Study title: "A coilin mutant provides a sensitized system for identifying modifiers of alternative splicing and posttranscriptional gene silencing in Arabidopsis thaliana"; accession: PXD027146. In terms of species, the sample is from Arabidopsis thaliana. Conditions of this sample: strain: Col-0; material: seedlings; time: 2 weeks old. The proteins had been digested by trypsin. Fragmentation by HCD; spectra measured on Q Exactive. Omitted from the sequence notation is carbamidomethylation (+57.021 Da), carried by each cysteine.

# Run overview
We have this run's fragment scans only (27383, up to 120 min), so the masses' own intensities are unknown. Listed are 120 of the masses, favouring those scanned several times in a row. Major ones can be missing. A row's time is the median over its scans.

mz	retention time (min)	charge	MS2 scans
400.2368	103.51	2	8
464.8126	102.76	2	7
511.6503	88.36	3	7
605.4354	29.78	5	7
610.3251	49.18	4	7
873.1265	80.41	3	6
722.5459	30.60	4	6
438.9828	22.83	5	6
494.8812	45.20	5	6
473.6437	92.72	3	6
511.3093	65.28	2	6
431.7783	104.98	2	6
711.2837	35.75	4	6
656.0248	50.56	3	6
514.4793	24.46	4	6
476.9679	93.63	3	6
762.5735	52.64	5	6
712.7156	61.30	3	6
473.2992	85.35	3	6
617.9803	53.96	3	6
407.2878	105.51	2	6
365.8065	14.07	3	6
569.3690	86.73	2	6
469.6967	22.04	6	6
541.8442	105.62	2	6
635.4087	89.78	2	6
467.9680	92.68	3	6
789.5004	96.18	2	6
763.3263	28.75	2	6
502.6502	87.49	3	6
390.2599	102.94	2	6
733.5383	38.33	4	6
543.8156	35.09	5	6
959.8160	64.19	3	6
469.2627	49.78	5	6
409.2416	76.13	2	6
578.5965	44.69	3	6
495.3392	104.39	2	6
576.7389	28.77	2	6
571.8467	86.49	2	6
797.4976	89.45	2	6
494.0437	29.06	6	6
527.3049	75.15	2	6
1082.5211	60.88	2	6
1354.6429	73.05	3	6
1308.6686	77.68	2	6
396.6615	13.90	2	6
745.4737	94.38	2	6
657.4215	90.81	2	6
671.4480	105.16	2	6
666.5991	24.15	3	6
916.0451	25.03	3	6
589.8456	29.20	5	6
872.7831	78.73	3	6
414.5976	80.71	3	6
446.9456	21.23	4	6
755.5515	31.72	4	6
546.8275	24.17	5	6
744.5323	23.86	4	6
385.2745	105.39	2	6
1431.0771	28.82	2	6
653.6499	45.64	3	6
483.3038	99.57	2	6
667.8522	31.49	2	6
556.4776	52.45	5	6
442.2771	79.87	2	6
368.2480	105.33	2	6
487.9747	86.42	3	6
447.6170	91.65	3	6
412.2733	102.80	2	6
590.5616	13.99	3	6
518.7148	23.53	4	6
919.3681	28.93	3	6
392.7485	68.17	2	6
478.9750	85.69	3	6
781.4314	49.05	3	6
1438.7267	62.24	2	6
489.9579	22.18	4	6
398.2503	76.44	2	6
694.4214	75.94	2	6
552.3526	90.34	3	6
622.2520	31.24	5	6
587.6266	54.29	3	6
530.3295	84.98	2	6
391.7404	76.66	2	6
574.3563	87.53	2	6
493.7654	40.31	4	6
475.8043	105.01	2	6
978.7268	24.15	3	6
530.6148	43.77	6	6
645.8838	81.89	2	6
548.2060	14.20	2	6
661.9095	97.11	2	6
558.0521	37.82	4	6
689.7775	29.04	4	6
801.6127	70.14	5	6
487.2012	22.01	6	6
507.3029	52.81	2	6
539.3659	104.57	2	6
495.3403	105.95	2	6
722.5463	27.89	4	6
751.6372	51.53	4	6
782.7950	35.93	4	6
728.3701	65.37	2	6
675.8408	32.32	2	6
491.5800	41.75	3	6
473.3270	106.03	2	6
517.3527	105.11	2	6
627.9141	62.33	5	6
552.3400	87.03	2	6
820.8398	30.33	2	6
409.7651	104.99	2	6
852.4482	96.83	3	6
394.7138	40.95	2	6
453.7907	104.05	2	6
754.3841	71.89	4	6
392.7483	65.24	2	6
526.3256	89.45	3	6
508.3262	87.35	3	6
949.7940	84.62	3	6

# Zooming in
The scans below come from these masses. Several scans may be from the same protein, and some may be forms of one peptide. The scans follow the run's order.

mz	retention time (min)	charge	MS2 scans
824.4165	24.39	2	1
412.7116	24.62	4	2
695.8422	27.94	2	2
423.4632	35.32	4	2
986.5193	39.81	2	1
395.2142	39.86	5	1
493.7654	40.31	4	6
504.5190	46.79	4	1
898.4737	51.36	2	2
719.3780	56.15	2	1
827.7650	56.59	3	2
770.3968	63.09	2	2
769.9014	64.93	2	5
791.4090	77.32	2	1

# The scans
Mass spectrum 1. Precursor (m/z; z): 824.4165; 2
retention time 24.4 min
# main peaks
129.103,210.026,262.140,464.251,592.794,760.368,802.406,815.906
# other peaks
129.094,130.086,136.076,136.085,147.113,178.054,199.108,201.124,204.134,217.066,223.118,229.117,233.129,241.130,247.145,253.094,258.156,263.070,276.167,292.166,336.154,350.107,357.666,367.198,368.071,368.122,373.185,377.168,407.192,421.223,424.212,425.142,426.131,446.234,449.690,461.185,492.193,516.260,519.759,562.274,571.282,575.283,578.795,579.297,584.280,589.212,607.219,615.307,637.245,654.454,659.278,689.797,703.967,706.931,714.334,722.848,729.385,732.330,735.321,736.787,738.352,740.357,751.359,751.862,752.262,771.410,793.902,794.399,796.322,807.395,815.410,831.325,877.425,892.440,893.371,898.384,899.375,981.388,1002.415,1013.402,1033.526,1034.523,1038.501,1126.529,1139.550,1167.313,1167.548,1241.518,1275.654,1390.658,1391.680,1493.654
Peaks accounted for:
y1-H2O	129.103
y1-NH3	130.086
Y immonium	136.076
y1	147.113
y2	204.134
b2-NH3	241.130
b2	258.156
y3	367.198
b3	373.185
b7-NH3(2+)	446.234
y4	464.251
b8-NH3(2+)	519.759
y5-H2O	575.283
b9-NH3(2+)	584.280
b9(2+)	592.794
b5	615.307
b11-NH3(2+)	714.334
b11(2+)	722.848
y6	740.357
b12(2+)	751.359
b6	771.410
parent-H2O(2+)	815.410
parent-NH3(2+)	815.906
y7	877.425
y8	1033.526
y8 isotope	1034.523
b8-NH3	1038.501
b9-NH3	1167.548
y10	1275.654
y11	1390.658
Possible identities: {"TRDLERHFEPYGK": "99%"}
Protein: Serine/arginine-rich splicing factor RS41 (RS41, P92966)

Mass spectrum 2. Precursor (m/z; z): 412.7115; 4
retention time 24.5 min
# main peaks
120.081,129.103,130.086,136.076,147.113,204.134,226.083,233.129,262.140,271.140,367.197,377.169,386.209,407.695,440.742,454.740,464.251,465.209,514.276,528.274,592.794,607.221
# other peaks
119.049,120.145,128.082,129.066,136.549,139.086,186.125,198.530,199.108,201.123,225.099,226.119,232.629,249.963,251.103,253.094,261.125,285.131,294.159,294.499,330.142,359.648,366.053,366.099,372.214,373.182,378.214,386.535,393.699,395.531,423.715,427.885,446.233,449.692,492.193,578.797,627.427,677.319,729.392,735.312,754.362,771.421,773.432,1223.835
Same neutral mass as scan 1, in a different charge state and at about the same time. Recurring here: scan 1's b3, b9(2+), y1, y2, y3 and y4.
Peaks accounted for:
F immonium	120.081
y1-H2O	129.103
y1-NH3	130.086
Y immonium	136.076
y1	147.113
y2-H2O	186.125
y2	204.134
y4(2+)	232.629
int PY-CO	233.129
int PY	261.125
y3	367.197
b3	373.182
b6(2+)	386.209
b9(3+)	395.531
b10(3+)	427.885
b7(2+)	454.740
y4	464.251
b8(2+)	528.274
b9(2+)	592.794
Possible identities: {"TRDLERHFEPYGK": "99%"}
Protein: Serine/arginine-rich splicing factor RS41 (RS41, P92966)

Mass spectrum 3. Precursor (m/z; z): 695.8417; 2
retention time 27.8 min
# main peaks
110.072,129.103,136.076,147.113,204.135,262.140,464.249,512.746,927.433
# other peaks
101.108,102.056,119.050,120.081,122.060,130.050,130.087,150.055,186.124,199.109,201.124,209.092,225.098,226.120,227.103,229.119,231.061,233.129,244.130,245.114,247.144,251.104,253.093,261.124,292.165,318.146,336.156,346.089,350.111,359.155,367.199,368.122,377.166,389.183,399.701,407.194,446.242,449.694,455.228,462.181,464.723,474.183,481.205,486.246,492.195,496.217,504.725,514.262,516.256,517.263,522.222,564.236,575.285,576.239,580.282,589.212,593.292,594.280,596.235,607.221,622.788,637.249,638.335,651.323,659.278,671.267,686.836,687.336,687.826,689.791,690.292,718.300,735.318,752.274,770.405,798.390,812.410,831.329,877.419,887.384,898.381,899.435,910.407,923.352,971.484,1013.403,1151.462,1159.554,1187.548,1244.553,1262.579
Against scan 2, this peptide measures about 257.15 Da lighter. Shared peaks include that scan's y1, y2, y3 and y4. Shifted by that mass, divided by the ion's charge: scan 2's b8(2+) to 399.701 (b6(2+) here).
Peaks accounted for:
K immonium	101.108
E immonium	102.056
H immonium	110.072
F immonium	120.081
y1-H2O	129.103
y1-NH3	130.087
Y immonium	136.076
y1	147.113
y2-H2O	186.124
int EP-CO	199.109
a2	201.124
y2	204.135
int EP-H2O	209.092
int EP	227.103
b2	229.119
int PY-CO	233.129
int PY	261.124
int PYG	318.146
y3	367.199
b6(2+)	399.701
y4-H2O	446.242
y4	464.249
b8(2+)	512.746
b4	514.262
y8(2+)	517.263
y5-H2O	575.285
y5	593.292
b9(2+)	594.280
b10(2+)	622.788
y10(2+)	638.335
b5	651.323
parent-H2O(2+)	686.836
parent-NH3(2+)	687.336
b6	798.390
y7	877.419
a7	899.435
b7-NH3	910.407
b7	927.433
a9	1159.554
b9	1187.548
Possible identities: {"DLERHFEPYGK": "99%"}
Protein: Serine/arginine-rich splicing factor RS41 (RS41, P92966)

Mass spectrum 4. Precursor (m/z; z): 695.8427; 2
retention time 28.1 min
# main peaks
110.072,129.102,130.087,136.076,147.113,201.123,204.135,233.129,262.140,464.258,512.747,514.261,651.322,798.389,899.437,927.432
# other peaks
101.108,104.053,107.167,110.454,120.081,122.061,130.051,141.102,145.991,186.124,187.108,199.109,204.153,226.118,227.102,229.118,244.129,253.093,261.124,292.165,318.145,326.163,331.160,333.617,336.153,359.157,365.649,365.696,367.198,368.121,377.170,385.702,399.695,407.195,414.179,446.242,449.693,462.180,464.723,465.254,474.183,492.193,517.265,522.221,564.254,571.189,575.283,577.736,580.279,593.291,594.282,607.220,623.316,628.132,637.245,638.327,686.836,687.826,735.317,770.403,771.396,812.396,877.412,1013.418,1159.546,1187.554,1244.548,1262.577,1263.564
Same precursor as scan 3 and at about the same time. The peaks in common include that scan's b9(2+), y1, y2, y3, y5, y7, y8(2+) and y10(2+).
Peaks accounted for:
K immonium	101.108
H immonium	110.072
F immonium	120.081
y1-H2O	129.102
y1-NH3	130.087
Y immonium	136.076
y1	147.113
y2-H2O	186.124
y2-NH3	187.108
int EP-CO	199.109
a2	201.123
y2	204.135
int EP	227.102
b2	229.118
int PY-CO	233.129
int PY	261.124
int PYG	318.145
b5(2+)	326.163
y3	367.198
b6(2+)	399.695
int HFE	414.179
y4-H2O	446.242
b8(2+)	512.747
b4	514.261
y8(2+)	517.265
y5-H2O	575.283
y5	593.291
b9(2+)	594.282
y10(2+)	638.327
b5	651.322
parent-H2O(2+)	686.836
b6	798.389
y7	877.412
a7	899.437
b7	927.432
a9	1159.546
b9	1187.554
Possible identities: {"DLERHFEPYGK": "99%"}
Protein: Serine/arginine-rich splicing factor RS41 (RS41, P92966)

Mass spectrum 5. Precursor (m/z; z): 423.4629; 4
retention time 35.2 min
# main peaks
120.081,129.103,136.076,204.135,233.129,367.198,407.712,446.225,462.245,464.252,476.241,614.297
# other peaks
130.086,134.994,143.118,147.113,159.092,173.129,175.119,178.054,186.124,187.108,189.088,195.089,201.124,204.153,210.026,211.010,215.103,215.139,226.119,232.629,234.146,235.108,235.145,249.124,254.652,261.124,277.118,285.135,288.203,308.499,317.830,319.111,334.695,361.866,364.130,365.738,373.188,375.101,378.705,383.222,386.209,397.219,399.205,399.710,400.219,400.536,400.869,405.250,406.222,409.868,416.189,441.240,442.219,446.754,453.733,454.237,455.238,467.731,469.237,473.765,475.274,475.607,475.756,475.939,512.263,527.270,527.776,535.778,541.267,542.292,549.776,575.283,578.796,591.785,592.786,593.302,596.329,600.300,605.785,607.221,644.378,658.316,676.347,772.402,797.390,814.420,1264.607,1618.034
Against scan 1, the neutral mass is about 43.00 Da heavier. The peaks in common include that scan's y1, y2, y3 and y4. Moved by the same mass, divided by the ion's charge: scan 1's b3 to 416.189, b5 to 658.316, b6 to 814.420, b9(2+) to 614.297.
Peaks accounted for:
F immonium	120.081
y1-H2O	129.103
y1-NH3	130.086
Y immonium	136.076
y1	147.113
y2-H2O	186.124
y2-NH3	187.108
y2	204.135
y4(2+)	232.629
int PY-CO	233.129
int FE-CO	249.124
int PY	261.124
int FE	277.118
int HF	285.135
b7(3+)	317.830
y3	367.198
b6-NH3(2+)	399.205
b6(2+)	407.712
b9(3+)	409.868
b3	416.189
int RHF	441.240
b10(3+)	442.219
y4	464.252
b7-NH3(2+)	467.731
b7(2+)	476.241
b8-NH3(2+)	541.267
b8(2+)	549.776
y5-H2O	575.283
b9-NH3(2+)	605.785
b9(2+)	614.297
b5	658.316
b6-NH3	797.390
b6	814.420
Possible identities: {"[+43.0058]-TRDLERHFEPYGK": "85%", "anything else": "15%"}
Protein: Serine/arginine-rich splicing factor RS41 (RS41, P92966)

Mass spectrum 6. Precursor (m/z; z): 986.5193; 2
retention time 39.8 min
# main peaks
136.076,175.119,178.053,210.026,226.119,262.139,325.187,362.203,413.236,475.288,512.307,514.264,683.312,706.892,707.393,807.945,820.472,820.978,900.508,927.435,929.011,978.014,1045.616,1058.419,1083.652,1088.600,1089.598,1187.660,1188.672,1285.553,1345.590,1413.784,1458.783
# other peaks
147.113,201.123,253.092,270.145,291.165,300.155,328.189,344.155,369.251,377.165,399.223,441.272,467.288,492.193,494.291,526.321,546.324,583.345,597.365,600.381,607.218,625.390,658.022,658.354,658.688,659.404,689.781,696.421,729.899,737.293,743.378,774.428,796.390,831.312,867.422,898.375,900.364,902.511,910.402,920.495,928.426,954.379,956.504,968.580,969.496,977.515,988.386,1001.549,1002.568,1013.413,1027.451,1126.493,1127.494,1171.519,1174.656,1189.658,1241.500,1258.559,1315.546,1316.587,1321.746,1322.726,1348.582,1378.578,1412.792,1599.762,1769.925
Relative to scan 4, this peptide measures about 581.35 Da heavier. Recurring here: scan 4's b4 and b7. Moved by the same mass, divided by the ion's charge: scan 4's y5 to 1174.656 (y10 here), y7 to 1458.783 (y12 here), y8(2+) to 807.945 (y13(2+) here), y10(2+) to 929.011 (y15(2+) here).
Peaks accounted for:
Y immonium	136.076
y1	175.119
a2	201.123
b4	514.264
y5	600.381
y12(2+)	729.899
b12(2+)	743.378
y13(2+)	807.945
b7-NH3	910.402
y15-NH3(2+)	920.495
b7	927.435
y15(2+)	929.011
parent-H2O(2+)	977.515
parent-NH3(2+)	978.014
y9	1045.616
y10	1174.656
y11	1321.746
y12	1458.783
Possible identities: {"DLERHFEPYGKIVNVR": "99%"}
Protein: Serine/arginine-rich splicing factor RS41 (RS41, P92966)

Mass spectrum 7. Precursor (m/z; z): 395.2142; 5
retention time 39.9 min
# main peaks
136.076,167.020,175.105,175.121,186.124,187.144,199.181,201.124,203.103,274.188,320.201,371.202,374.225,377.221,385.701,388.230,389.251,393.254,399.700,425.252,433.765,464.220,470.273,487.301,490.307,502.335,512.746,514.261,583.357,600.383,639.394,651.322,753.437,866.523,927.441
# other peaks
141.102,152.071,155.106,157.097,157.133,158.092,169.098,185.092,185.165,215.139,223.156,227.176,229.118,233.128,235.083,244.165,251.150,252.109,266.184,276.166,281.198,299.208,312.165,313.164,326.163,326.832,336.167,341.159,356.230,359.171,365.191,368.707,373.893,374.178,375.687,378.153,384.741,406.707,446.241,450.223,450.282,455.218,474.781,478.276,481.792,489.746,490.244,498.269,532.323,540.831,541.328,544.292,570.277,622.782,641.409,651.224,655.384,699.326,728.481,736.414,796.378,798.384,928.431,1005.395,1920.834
Same neutral mass as scan 6, in a different charge state and at about the same time. Recurring here: scan 6's b4, b7, y1 and y5.
Peaks accounted for:
Y immonium	136.076
y1-NH3	158.092
y1	175.121
int GK	186.124
a2	201.124
b2	229.118
y2	274.188
int GKI	299.208
b5(2+)	326.163
y6-NH3(2+)	356.230
y3-NH3	371.202
y7-NH3(2+)	384.741
y3	388.230
y7(2+)	393.254
b6(2+)	399.700
int PYGK	446.241
b7-H2O(2+)	455.218
b7(2+)	464.220
y4-NH3	470.273
y8(2+)	474.781
y4	487.301
b8(2+)	512.746
b4	514.261
int ERHF	570.277
y5-NH3	583.357
y5	600.383
b10(2+)	622.782
b5	651.322
y6	728.481
b6	798.384
b7	927.441
Possible identities: {"DLERHFEPYGKIVNVR": "99%"}
Protein: Serine/arginine-rich splicing factor RS41 (RS41, P92966)
Probable second peptide in the scan: TTLLNHILTR, 3+, precursor 394.57. Ions: b2 203.103, y2 276.166, y3 389.251, y4 502.335, y5 639.394, y6 753.437, y7 866.523

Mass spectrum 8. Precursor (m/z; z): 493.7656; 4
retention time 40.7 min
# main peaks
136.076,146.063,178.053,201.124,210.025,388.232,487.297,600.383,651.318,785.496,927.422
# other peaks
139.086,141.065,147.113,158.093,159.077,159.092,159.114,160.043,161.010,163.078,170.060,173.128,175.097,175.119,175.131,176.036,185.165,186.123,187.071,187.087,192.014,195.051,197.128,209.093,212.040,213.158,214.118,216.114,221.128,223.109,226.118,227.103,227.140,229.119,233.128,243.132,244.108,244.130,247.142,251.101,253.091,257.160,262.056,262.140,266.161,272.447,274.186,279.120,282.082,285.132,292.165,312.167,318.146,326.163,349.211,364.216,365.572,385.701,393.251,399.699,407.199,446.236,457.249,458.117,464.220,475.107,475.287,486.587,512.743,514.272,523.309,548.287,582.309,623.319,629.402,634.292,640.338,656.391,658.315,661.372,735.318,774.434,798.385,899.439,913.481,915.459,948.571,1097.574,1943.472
The same neutral mass as scan 7, at another charge. Recurring here: that scan's b7(2+), b8(2+), y1, y2, y3, y4, y5 and y7(2+).
Peaks accounted for:
Y immonium	136.076
y1-NH3	158.093
y1	175.119
a2	201.124
b2	229.119
y2-NH3	257.160
y2	274.186
int PYG	318.146
b5(2+)	326.163
y9(3+)	349.211
y3	388.232
y7(2+)	393.251
b6(2+)	399.699
int PYGK	446.236
b7(2+)	464.220
y4	487.297
b8(2+)	512.743
b4	514.272
y9(2+)	523.309
y5	600.383
b5-NH3	634.292
b5	651.318
y11(2+)	661.372
y7	785.496
b6	798.385
a7	899.439
b7	927.422
y8	948.571
Possible identities: {"DLERHFEPYGKIVNVR": "99%"}
Protein: Serine/arginine-rich splicing factor RS41 (RS41, P92966)

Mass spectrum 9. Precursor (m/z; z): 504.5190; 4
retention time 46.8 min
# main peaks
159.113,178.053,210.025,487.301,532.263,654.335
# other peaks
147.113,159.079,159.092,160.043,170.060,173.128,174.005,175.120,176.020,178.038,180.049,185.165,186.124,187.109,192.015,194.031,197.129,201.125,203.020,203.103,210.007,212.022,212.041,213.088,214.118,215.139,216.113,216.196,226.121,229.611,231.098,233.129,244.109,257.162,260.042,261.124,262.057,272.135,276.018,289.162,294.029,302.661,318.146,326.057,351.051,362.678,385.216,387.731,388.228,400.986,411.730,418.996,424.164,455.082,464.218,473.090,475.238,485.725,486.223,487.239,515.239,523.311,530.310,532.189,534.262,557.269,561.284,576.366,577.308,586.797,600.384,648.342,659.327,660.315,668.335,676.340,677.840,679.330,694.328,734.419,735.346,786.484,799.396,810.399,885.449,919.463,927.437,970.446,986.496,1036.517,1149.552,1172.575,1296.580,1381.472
Peaks accounted for:
y1	175.120
y2-NH3	257.162
y3	388.228
b7(2+)	485.725
y4	487.301
y9(2+)	523.311
b4	557.269
y5	600.384
b5	694.328
b7	970.446
Possible identities: {"[+43.0058]-DLERHFEPYGKIVNVR": "25%", "anything else": "75%"}
Protein: Serine/arginine-rich splicing factor RS41 (RS41, P92966), if the peptide is right

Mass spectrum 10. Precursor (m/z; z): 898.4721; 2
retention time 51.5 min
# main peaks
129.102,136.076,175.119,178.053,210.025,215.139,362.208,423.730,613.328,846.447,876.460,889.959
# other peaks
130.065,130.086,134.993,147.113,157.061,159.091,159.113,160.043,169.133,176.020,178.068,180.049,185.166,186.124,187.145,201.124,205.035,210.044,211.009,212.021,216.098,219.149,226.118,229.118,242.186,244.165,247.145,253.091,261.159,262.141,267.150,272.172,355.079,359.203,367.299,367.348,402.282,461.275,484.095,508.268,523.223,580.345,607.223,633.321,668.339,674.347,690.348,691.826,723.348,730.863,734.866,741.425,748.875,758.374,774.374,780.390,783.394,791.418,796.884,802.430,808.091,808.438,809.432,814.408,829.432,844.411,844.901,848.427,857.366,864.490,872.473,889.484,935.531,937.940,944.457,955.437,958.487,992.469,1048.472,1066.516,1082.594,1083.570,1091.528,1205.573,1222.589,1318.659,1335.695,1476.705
Peaks accounted for:
y1	175.119
a2	187.145
b2	215.139
int TRT	359.203
b3	362.208
y7(2+)	423.730
b4	461.275
y11(2+)	668.339
y13(2+)	791.418
y7-NH3	829.432
y7	846.447
parent-NH3(2+)	889.959
y8-NH3	944.457
y9-NH3	1091.528
y10-NH3	1205.573
y10	1222.589
y11-NH3	1318.659
Possible identities: {"TLFVINFDAQNTRTR": "80%", "anything else": "20%"}
Protein: Serine/arginine-rich splicing factor RS41 (RS41, P92966), if the peptide is right

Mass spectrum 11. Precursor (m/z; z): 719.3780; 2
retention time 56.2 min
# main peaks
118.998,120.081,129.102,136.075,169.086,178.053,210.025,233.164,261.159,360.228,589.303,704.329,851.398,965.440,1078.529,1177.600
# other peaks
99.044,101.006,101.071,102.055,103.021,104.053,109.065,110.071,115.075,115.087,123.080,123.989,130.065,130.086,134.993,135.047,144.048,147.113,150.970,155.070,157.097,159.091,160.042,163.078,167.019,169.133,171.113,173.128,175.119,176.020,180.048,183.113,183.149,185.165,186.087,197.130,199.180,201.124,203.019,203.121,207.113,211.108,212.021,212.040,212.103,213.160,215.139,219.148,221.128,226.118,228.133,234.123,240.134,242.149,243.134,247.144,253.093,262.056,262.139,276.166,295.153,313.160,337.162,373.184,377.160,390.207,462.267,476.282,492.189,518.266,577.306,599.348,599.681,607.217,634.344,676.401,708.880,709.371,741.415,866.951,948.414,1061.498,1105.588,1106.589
Peaks accounted for:
Q immonium	101.071
F immonium	120.081
y1	175.119
a2	233.164
b2	261.159
y2	276.166
b3	360.228
y3-NH3	373.184
y3	390.207
y4	518.266
y5	589.303
y6	704.329
y7	851.398
y8-NH3	948.414
y8	965.440
y9-NH3	1061.498
y9	1078.529
y10	1177.600
Possible identities: {"LFVINFDAQNTR": "99%"}
Protein: Serine/arginine-rich splicing factor RS41 (RS41, P92966)

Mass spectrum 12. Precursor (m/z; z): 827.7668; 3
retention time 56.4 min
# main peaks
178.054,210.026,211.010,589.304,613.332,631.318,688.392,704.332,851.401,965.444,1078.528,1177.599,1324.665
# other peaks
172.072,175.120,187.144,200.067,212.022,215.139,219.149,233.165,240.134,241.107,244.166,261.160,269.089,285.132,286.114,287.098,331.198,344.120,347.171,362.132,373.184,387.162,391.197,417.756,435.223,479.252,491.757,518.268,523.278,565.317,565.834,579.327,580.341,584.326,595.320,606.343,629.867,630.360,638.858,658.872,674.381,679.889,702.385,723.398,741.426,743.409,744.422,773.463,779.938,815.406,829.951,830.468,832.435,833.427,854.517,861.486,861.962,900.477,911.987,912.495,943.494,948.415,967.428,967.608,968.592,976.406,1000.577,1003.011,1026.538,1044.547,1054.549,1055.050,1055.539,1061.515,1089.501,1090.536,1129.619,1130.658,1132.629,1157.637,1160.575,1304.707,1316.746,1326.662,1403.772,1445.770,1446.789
Relative to scan 11, this peptide measures about 1043.54 Da heavier. Recurring here: that scan's y1, y4, y5, y6, y7, y8, y9 and y10. Shifted by that mass: scan 11's b2 to 1304.707 (b12 here), b3 to 1403.772 (b13 here).
Peaks accounted for:
y1	175.120
int TL-CO	187.144
b2-H2O	200.067
int TL	215.139
int LF-CO	233.165
int LF	261.160
b3-H2O	287.098
b4-H2O	344.120
b4	362.132
y3-NH3	373.184
y4	518.268
b11(2+)	579.327
y5	589.304
b6	631.318
b13(2+)	702.385
y6	704.332
b8	815.406
y7	851.401
b9	943.494
y8-NH3	948.415
y8	965.444
b10-H2O	1026.538
b10	1044.547
y9-NH3	1061.515
y9	1078.528
y20(2+)	1132.629
b11	1157.637
y10-NH3	1160.575
y10	1177.599
b12	1304.707
y11	1324.665
b13	1403.772
Possible identities: {"[+43.0058]-SSSGLRPSKTLFVINFDAQNTR": "85%", "anything else": "15%"}
Protein: Serine/arginine-rich splicing factor RS41 (RS41, P92966)

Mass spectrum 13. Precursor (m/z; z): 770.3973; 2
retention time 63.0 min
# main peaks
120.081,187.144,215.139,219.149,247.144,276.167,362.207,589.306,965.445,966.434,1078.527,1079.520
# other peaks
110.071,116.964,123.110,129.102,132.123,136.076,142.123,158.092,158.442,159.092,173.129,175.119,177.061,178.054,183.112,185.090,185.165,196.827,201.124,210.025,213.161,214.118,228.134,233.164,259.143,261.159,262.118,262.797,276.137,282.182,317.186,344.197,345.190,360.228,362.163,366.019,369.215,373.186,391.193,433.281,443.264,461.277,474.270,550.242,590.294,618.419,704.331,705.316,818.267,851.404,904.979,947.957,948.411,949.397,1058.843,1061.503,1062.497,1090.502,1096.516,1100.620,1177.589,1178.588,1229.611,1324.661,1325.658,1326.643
Peaks accounted for:
F immonium	120.081
y1-NH3	158.092
y1	175.119
int VI-CO	185.165
a2	187.144
int VI	213.161
b2	215.139
int FV-CO	219.149
int LF-CO	233.164
int FV	247.144
y2-NH3	259.143
int LF	261.159
y2	276.167
b3-H2O	344.197
int LFV	360.228
b3	362.207
y3-NH3	373.186
a4	433.281
b4-H2O	443.264
b4	461.277
y5	589.306
y6	704.331
y7	851.404
y8-H2O	948.411
y8-NH3	949.397
y8	966.434
y9-H2O	1061.503
y9-NH3	1062.497
y9	1079.520
y10	1178.588
y11	1325.658
Possible identities: {"TLFVIN[+0.9840]FDAQNTR": "40%", "TLFVINFDAQN[+0.9840]TR": "35%", "TLFVINFDAQNTR at M+1": "20%"}
Protein: Serine/arginine-rich splicing factor RS41 (RS41, P92966)

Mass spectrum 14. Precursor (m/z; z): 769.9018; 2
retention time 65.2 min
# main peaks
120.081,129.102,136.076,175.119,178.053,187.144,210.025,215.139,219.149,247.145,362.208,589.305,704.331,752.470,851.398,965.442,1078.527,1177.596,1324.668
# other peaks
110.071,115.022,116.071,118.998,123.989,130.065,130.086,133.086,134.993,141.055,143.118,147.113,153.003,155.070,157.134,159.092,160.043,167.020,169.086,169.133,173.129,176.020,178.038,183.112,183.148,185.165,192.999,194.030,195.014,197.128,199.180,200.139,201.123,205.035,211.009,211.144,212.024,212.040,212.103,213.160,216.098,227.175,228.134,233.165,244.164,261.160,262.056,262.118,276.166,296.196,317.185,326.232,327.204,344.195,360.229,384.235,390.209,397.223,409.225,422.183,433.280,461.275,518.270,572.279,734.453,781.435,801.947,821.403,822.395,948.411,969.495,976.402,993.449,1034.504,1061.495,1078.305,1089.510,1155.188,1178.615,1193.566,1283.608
Compared with scan 11, this peptide measures about 101.05 Da heavier. Shared peaks include that scan's y3, y4, y5, y6, y7, y8, y9 and y10. Moved by the same mass: scan 11's b2 to 362.208 (b3 here), b3 to 461.275 (b4 here).
Peaks accounted for:
F immonium	120.081
y1	175.119
int VI-CO	185.165
a2	187.144
b2-H2O	197.128
int IN-CO	200.139
int VI	213.160
b2	215.139
int NT	216.098
int FV-CO	219.149
int IN	228.134
int LF-CO	233.165
int FV	247.145
int LF	261.160
int NF	262.118
y2	276.166
int VIN	327.204
b3-H2O	344.195
int LFV	360.229
b3	362.208
y3	390.209
a4	433.280
b4	461.275
y4	518.270
y5-NH3	572.279
y5	589.305
y6	704.331
y7	851.398
y8-NH3	948.411
y8	965.442
y9-NH3	1061.495
y9	1078.527
y10	1177.596
y11	1324.668
Possible identities: {"TLFVINFDAQNTR": "99%"}
Protein: Serine/arginine-rich splicing factor RS41 (RS41, P92966)

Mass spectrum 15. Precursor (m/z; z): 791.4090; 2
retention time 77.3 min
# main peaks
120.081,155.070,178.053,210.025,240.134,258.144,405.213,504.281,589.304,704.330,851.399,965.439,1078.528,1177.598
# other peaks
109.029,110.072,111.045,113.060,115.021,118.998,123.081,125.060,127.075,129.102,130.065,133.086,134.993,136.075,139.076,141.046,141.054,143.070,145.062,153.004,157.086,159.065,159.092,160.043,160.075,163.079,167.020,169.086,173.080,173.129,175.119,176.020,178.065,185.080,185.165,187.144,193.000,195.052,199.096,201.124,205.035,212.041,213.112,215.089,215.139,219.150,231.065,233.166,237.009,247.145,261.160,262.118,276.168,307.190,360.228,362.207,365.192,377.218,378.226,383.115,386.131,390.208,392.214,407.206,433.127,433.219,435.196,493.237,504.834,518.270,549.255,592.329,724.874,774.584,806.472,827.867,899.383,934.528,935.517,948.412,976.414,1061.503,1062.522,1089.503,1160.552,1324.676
Against scan 14, this peptide measures about 43.01 Da heavier. Recurring here: scan 14's y4, y5, y6, y7, y8, y9, y10 and y11. Moved by the same mass: that scan's b3 to 405.213, b4 to 504.281.
Peaks accounted for:
F immonium	120.081
b1	145.062
y1	175.119
int FV-CO	219.150
int LF-CO	233.166
b2-H2O	240.134
int FV	247.145
b2	258.144
int LF	261.160
int NF	262.118
y2	276.168
int LFV	360.228
a3	377.218
y3	390.208
b3	405.213
b4	504.281
y4	518.270
y5	589.304
y6	704.330
y7	851.399
y8-NH3	948.412
y8	965.439
y9-NH3	1061.503
y9	1078.528
y10	1177.598
y11	1324.676
Possible identities: {"[+43.0058]-TLFVINFDAQNTR": "90%"}
Protein: Serine/arginine-rich splicing factor RS41 (RS41, P92966)

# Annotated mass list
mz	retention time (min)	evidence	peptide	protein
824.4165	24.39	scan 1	TRDLERHFEPYGK	RS41
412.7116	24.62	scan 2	TRDLERHFEPYGK	RS41
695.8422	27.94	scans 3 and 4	DLERHFEPYGK	RS41
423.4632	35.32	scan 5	[+43.0058]-TRDLERHFEPYGK	RS41
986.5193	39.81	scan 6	DLERHFEPYGKIVNVR	RS41
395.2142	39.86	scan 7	DLERHFEPYGKIVNVR	RS41
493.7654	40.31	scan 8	DLERHFEPYGKIVNVR	RS41
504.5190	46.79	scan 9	[+43.0058]-DLERHFEPYGKIVNVR (only a guess)	RS41, if the peptide is right
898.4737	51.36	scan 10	TLFVINFDAQNTRTR (uncertain)	RS41, if the peptide is right
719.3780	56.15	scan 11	LFVINFDAQNTR	RS41
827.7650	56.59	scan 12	[+43.0058]-SSSGLRPSKTLFVINFDAQNTR	RS41
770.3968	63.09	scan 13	TLFVIN[+0.9840]FDAQNTR (modification uncertain)	RS41
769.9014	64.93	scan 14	TLFVINFDAQNTR	RS41
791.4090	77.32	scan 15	[+43.0058]-TLFVINFDAQNTR	RS41

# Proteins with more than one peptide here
- Scans 1, 2, 3, 4, 5, 6, 7, 8, 11, 12, 13, 14 and 15: 6 peptides of Serine/arginine-rich splicing factor RS41 (RS41, P92966). These scans cover residues 88-127 of its 356 residues. Scans 9 and 10 may belong here too.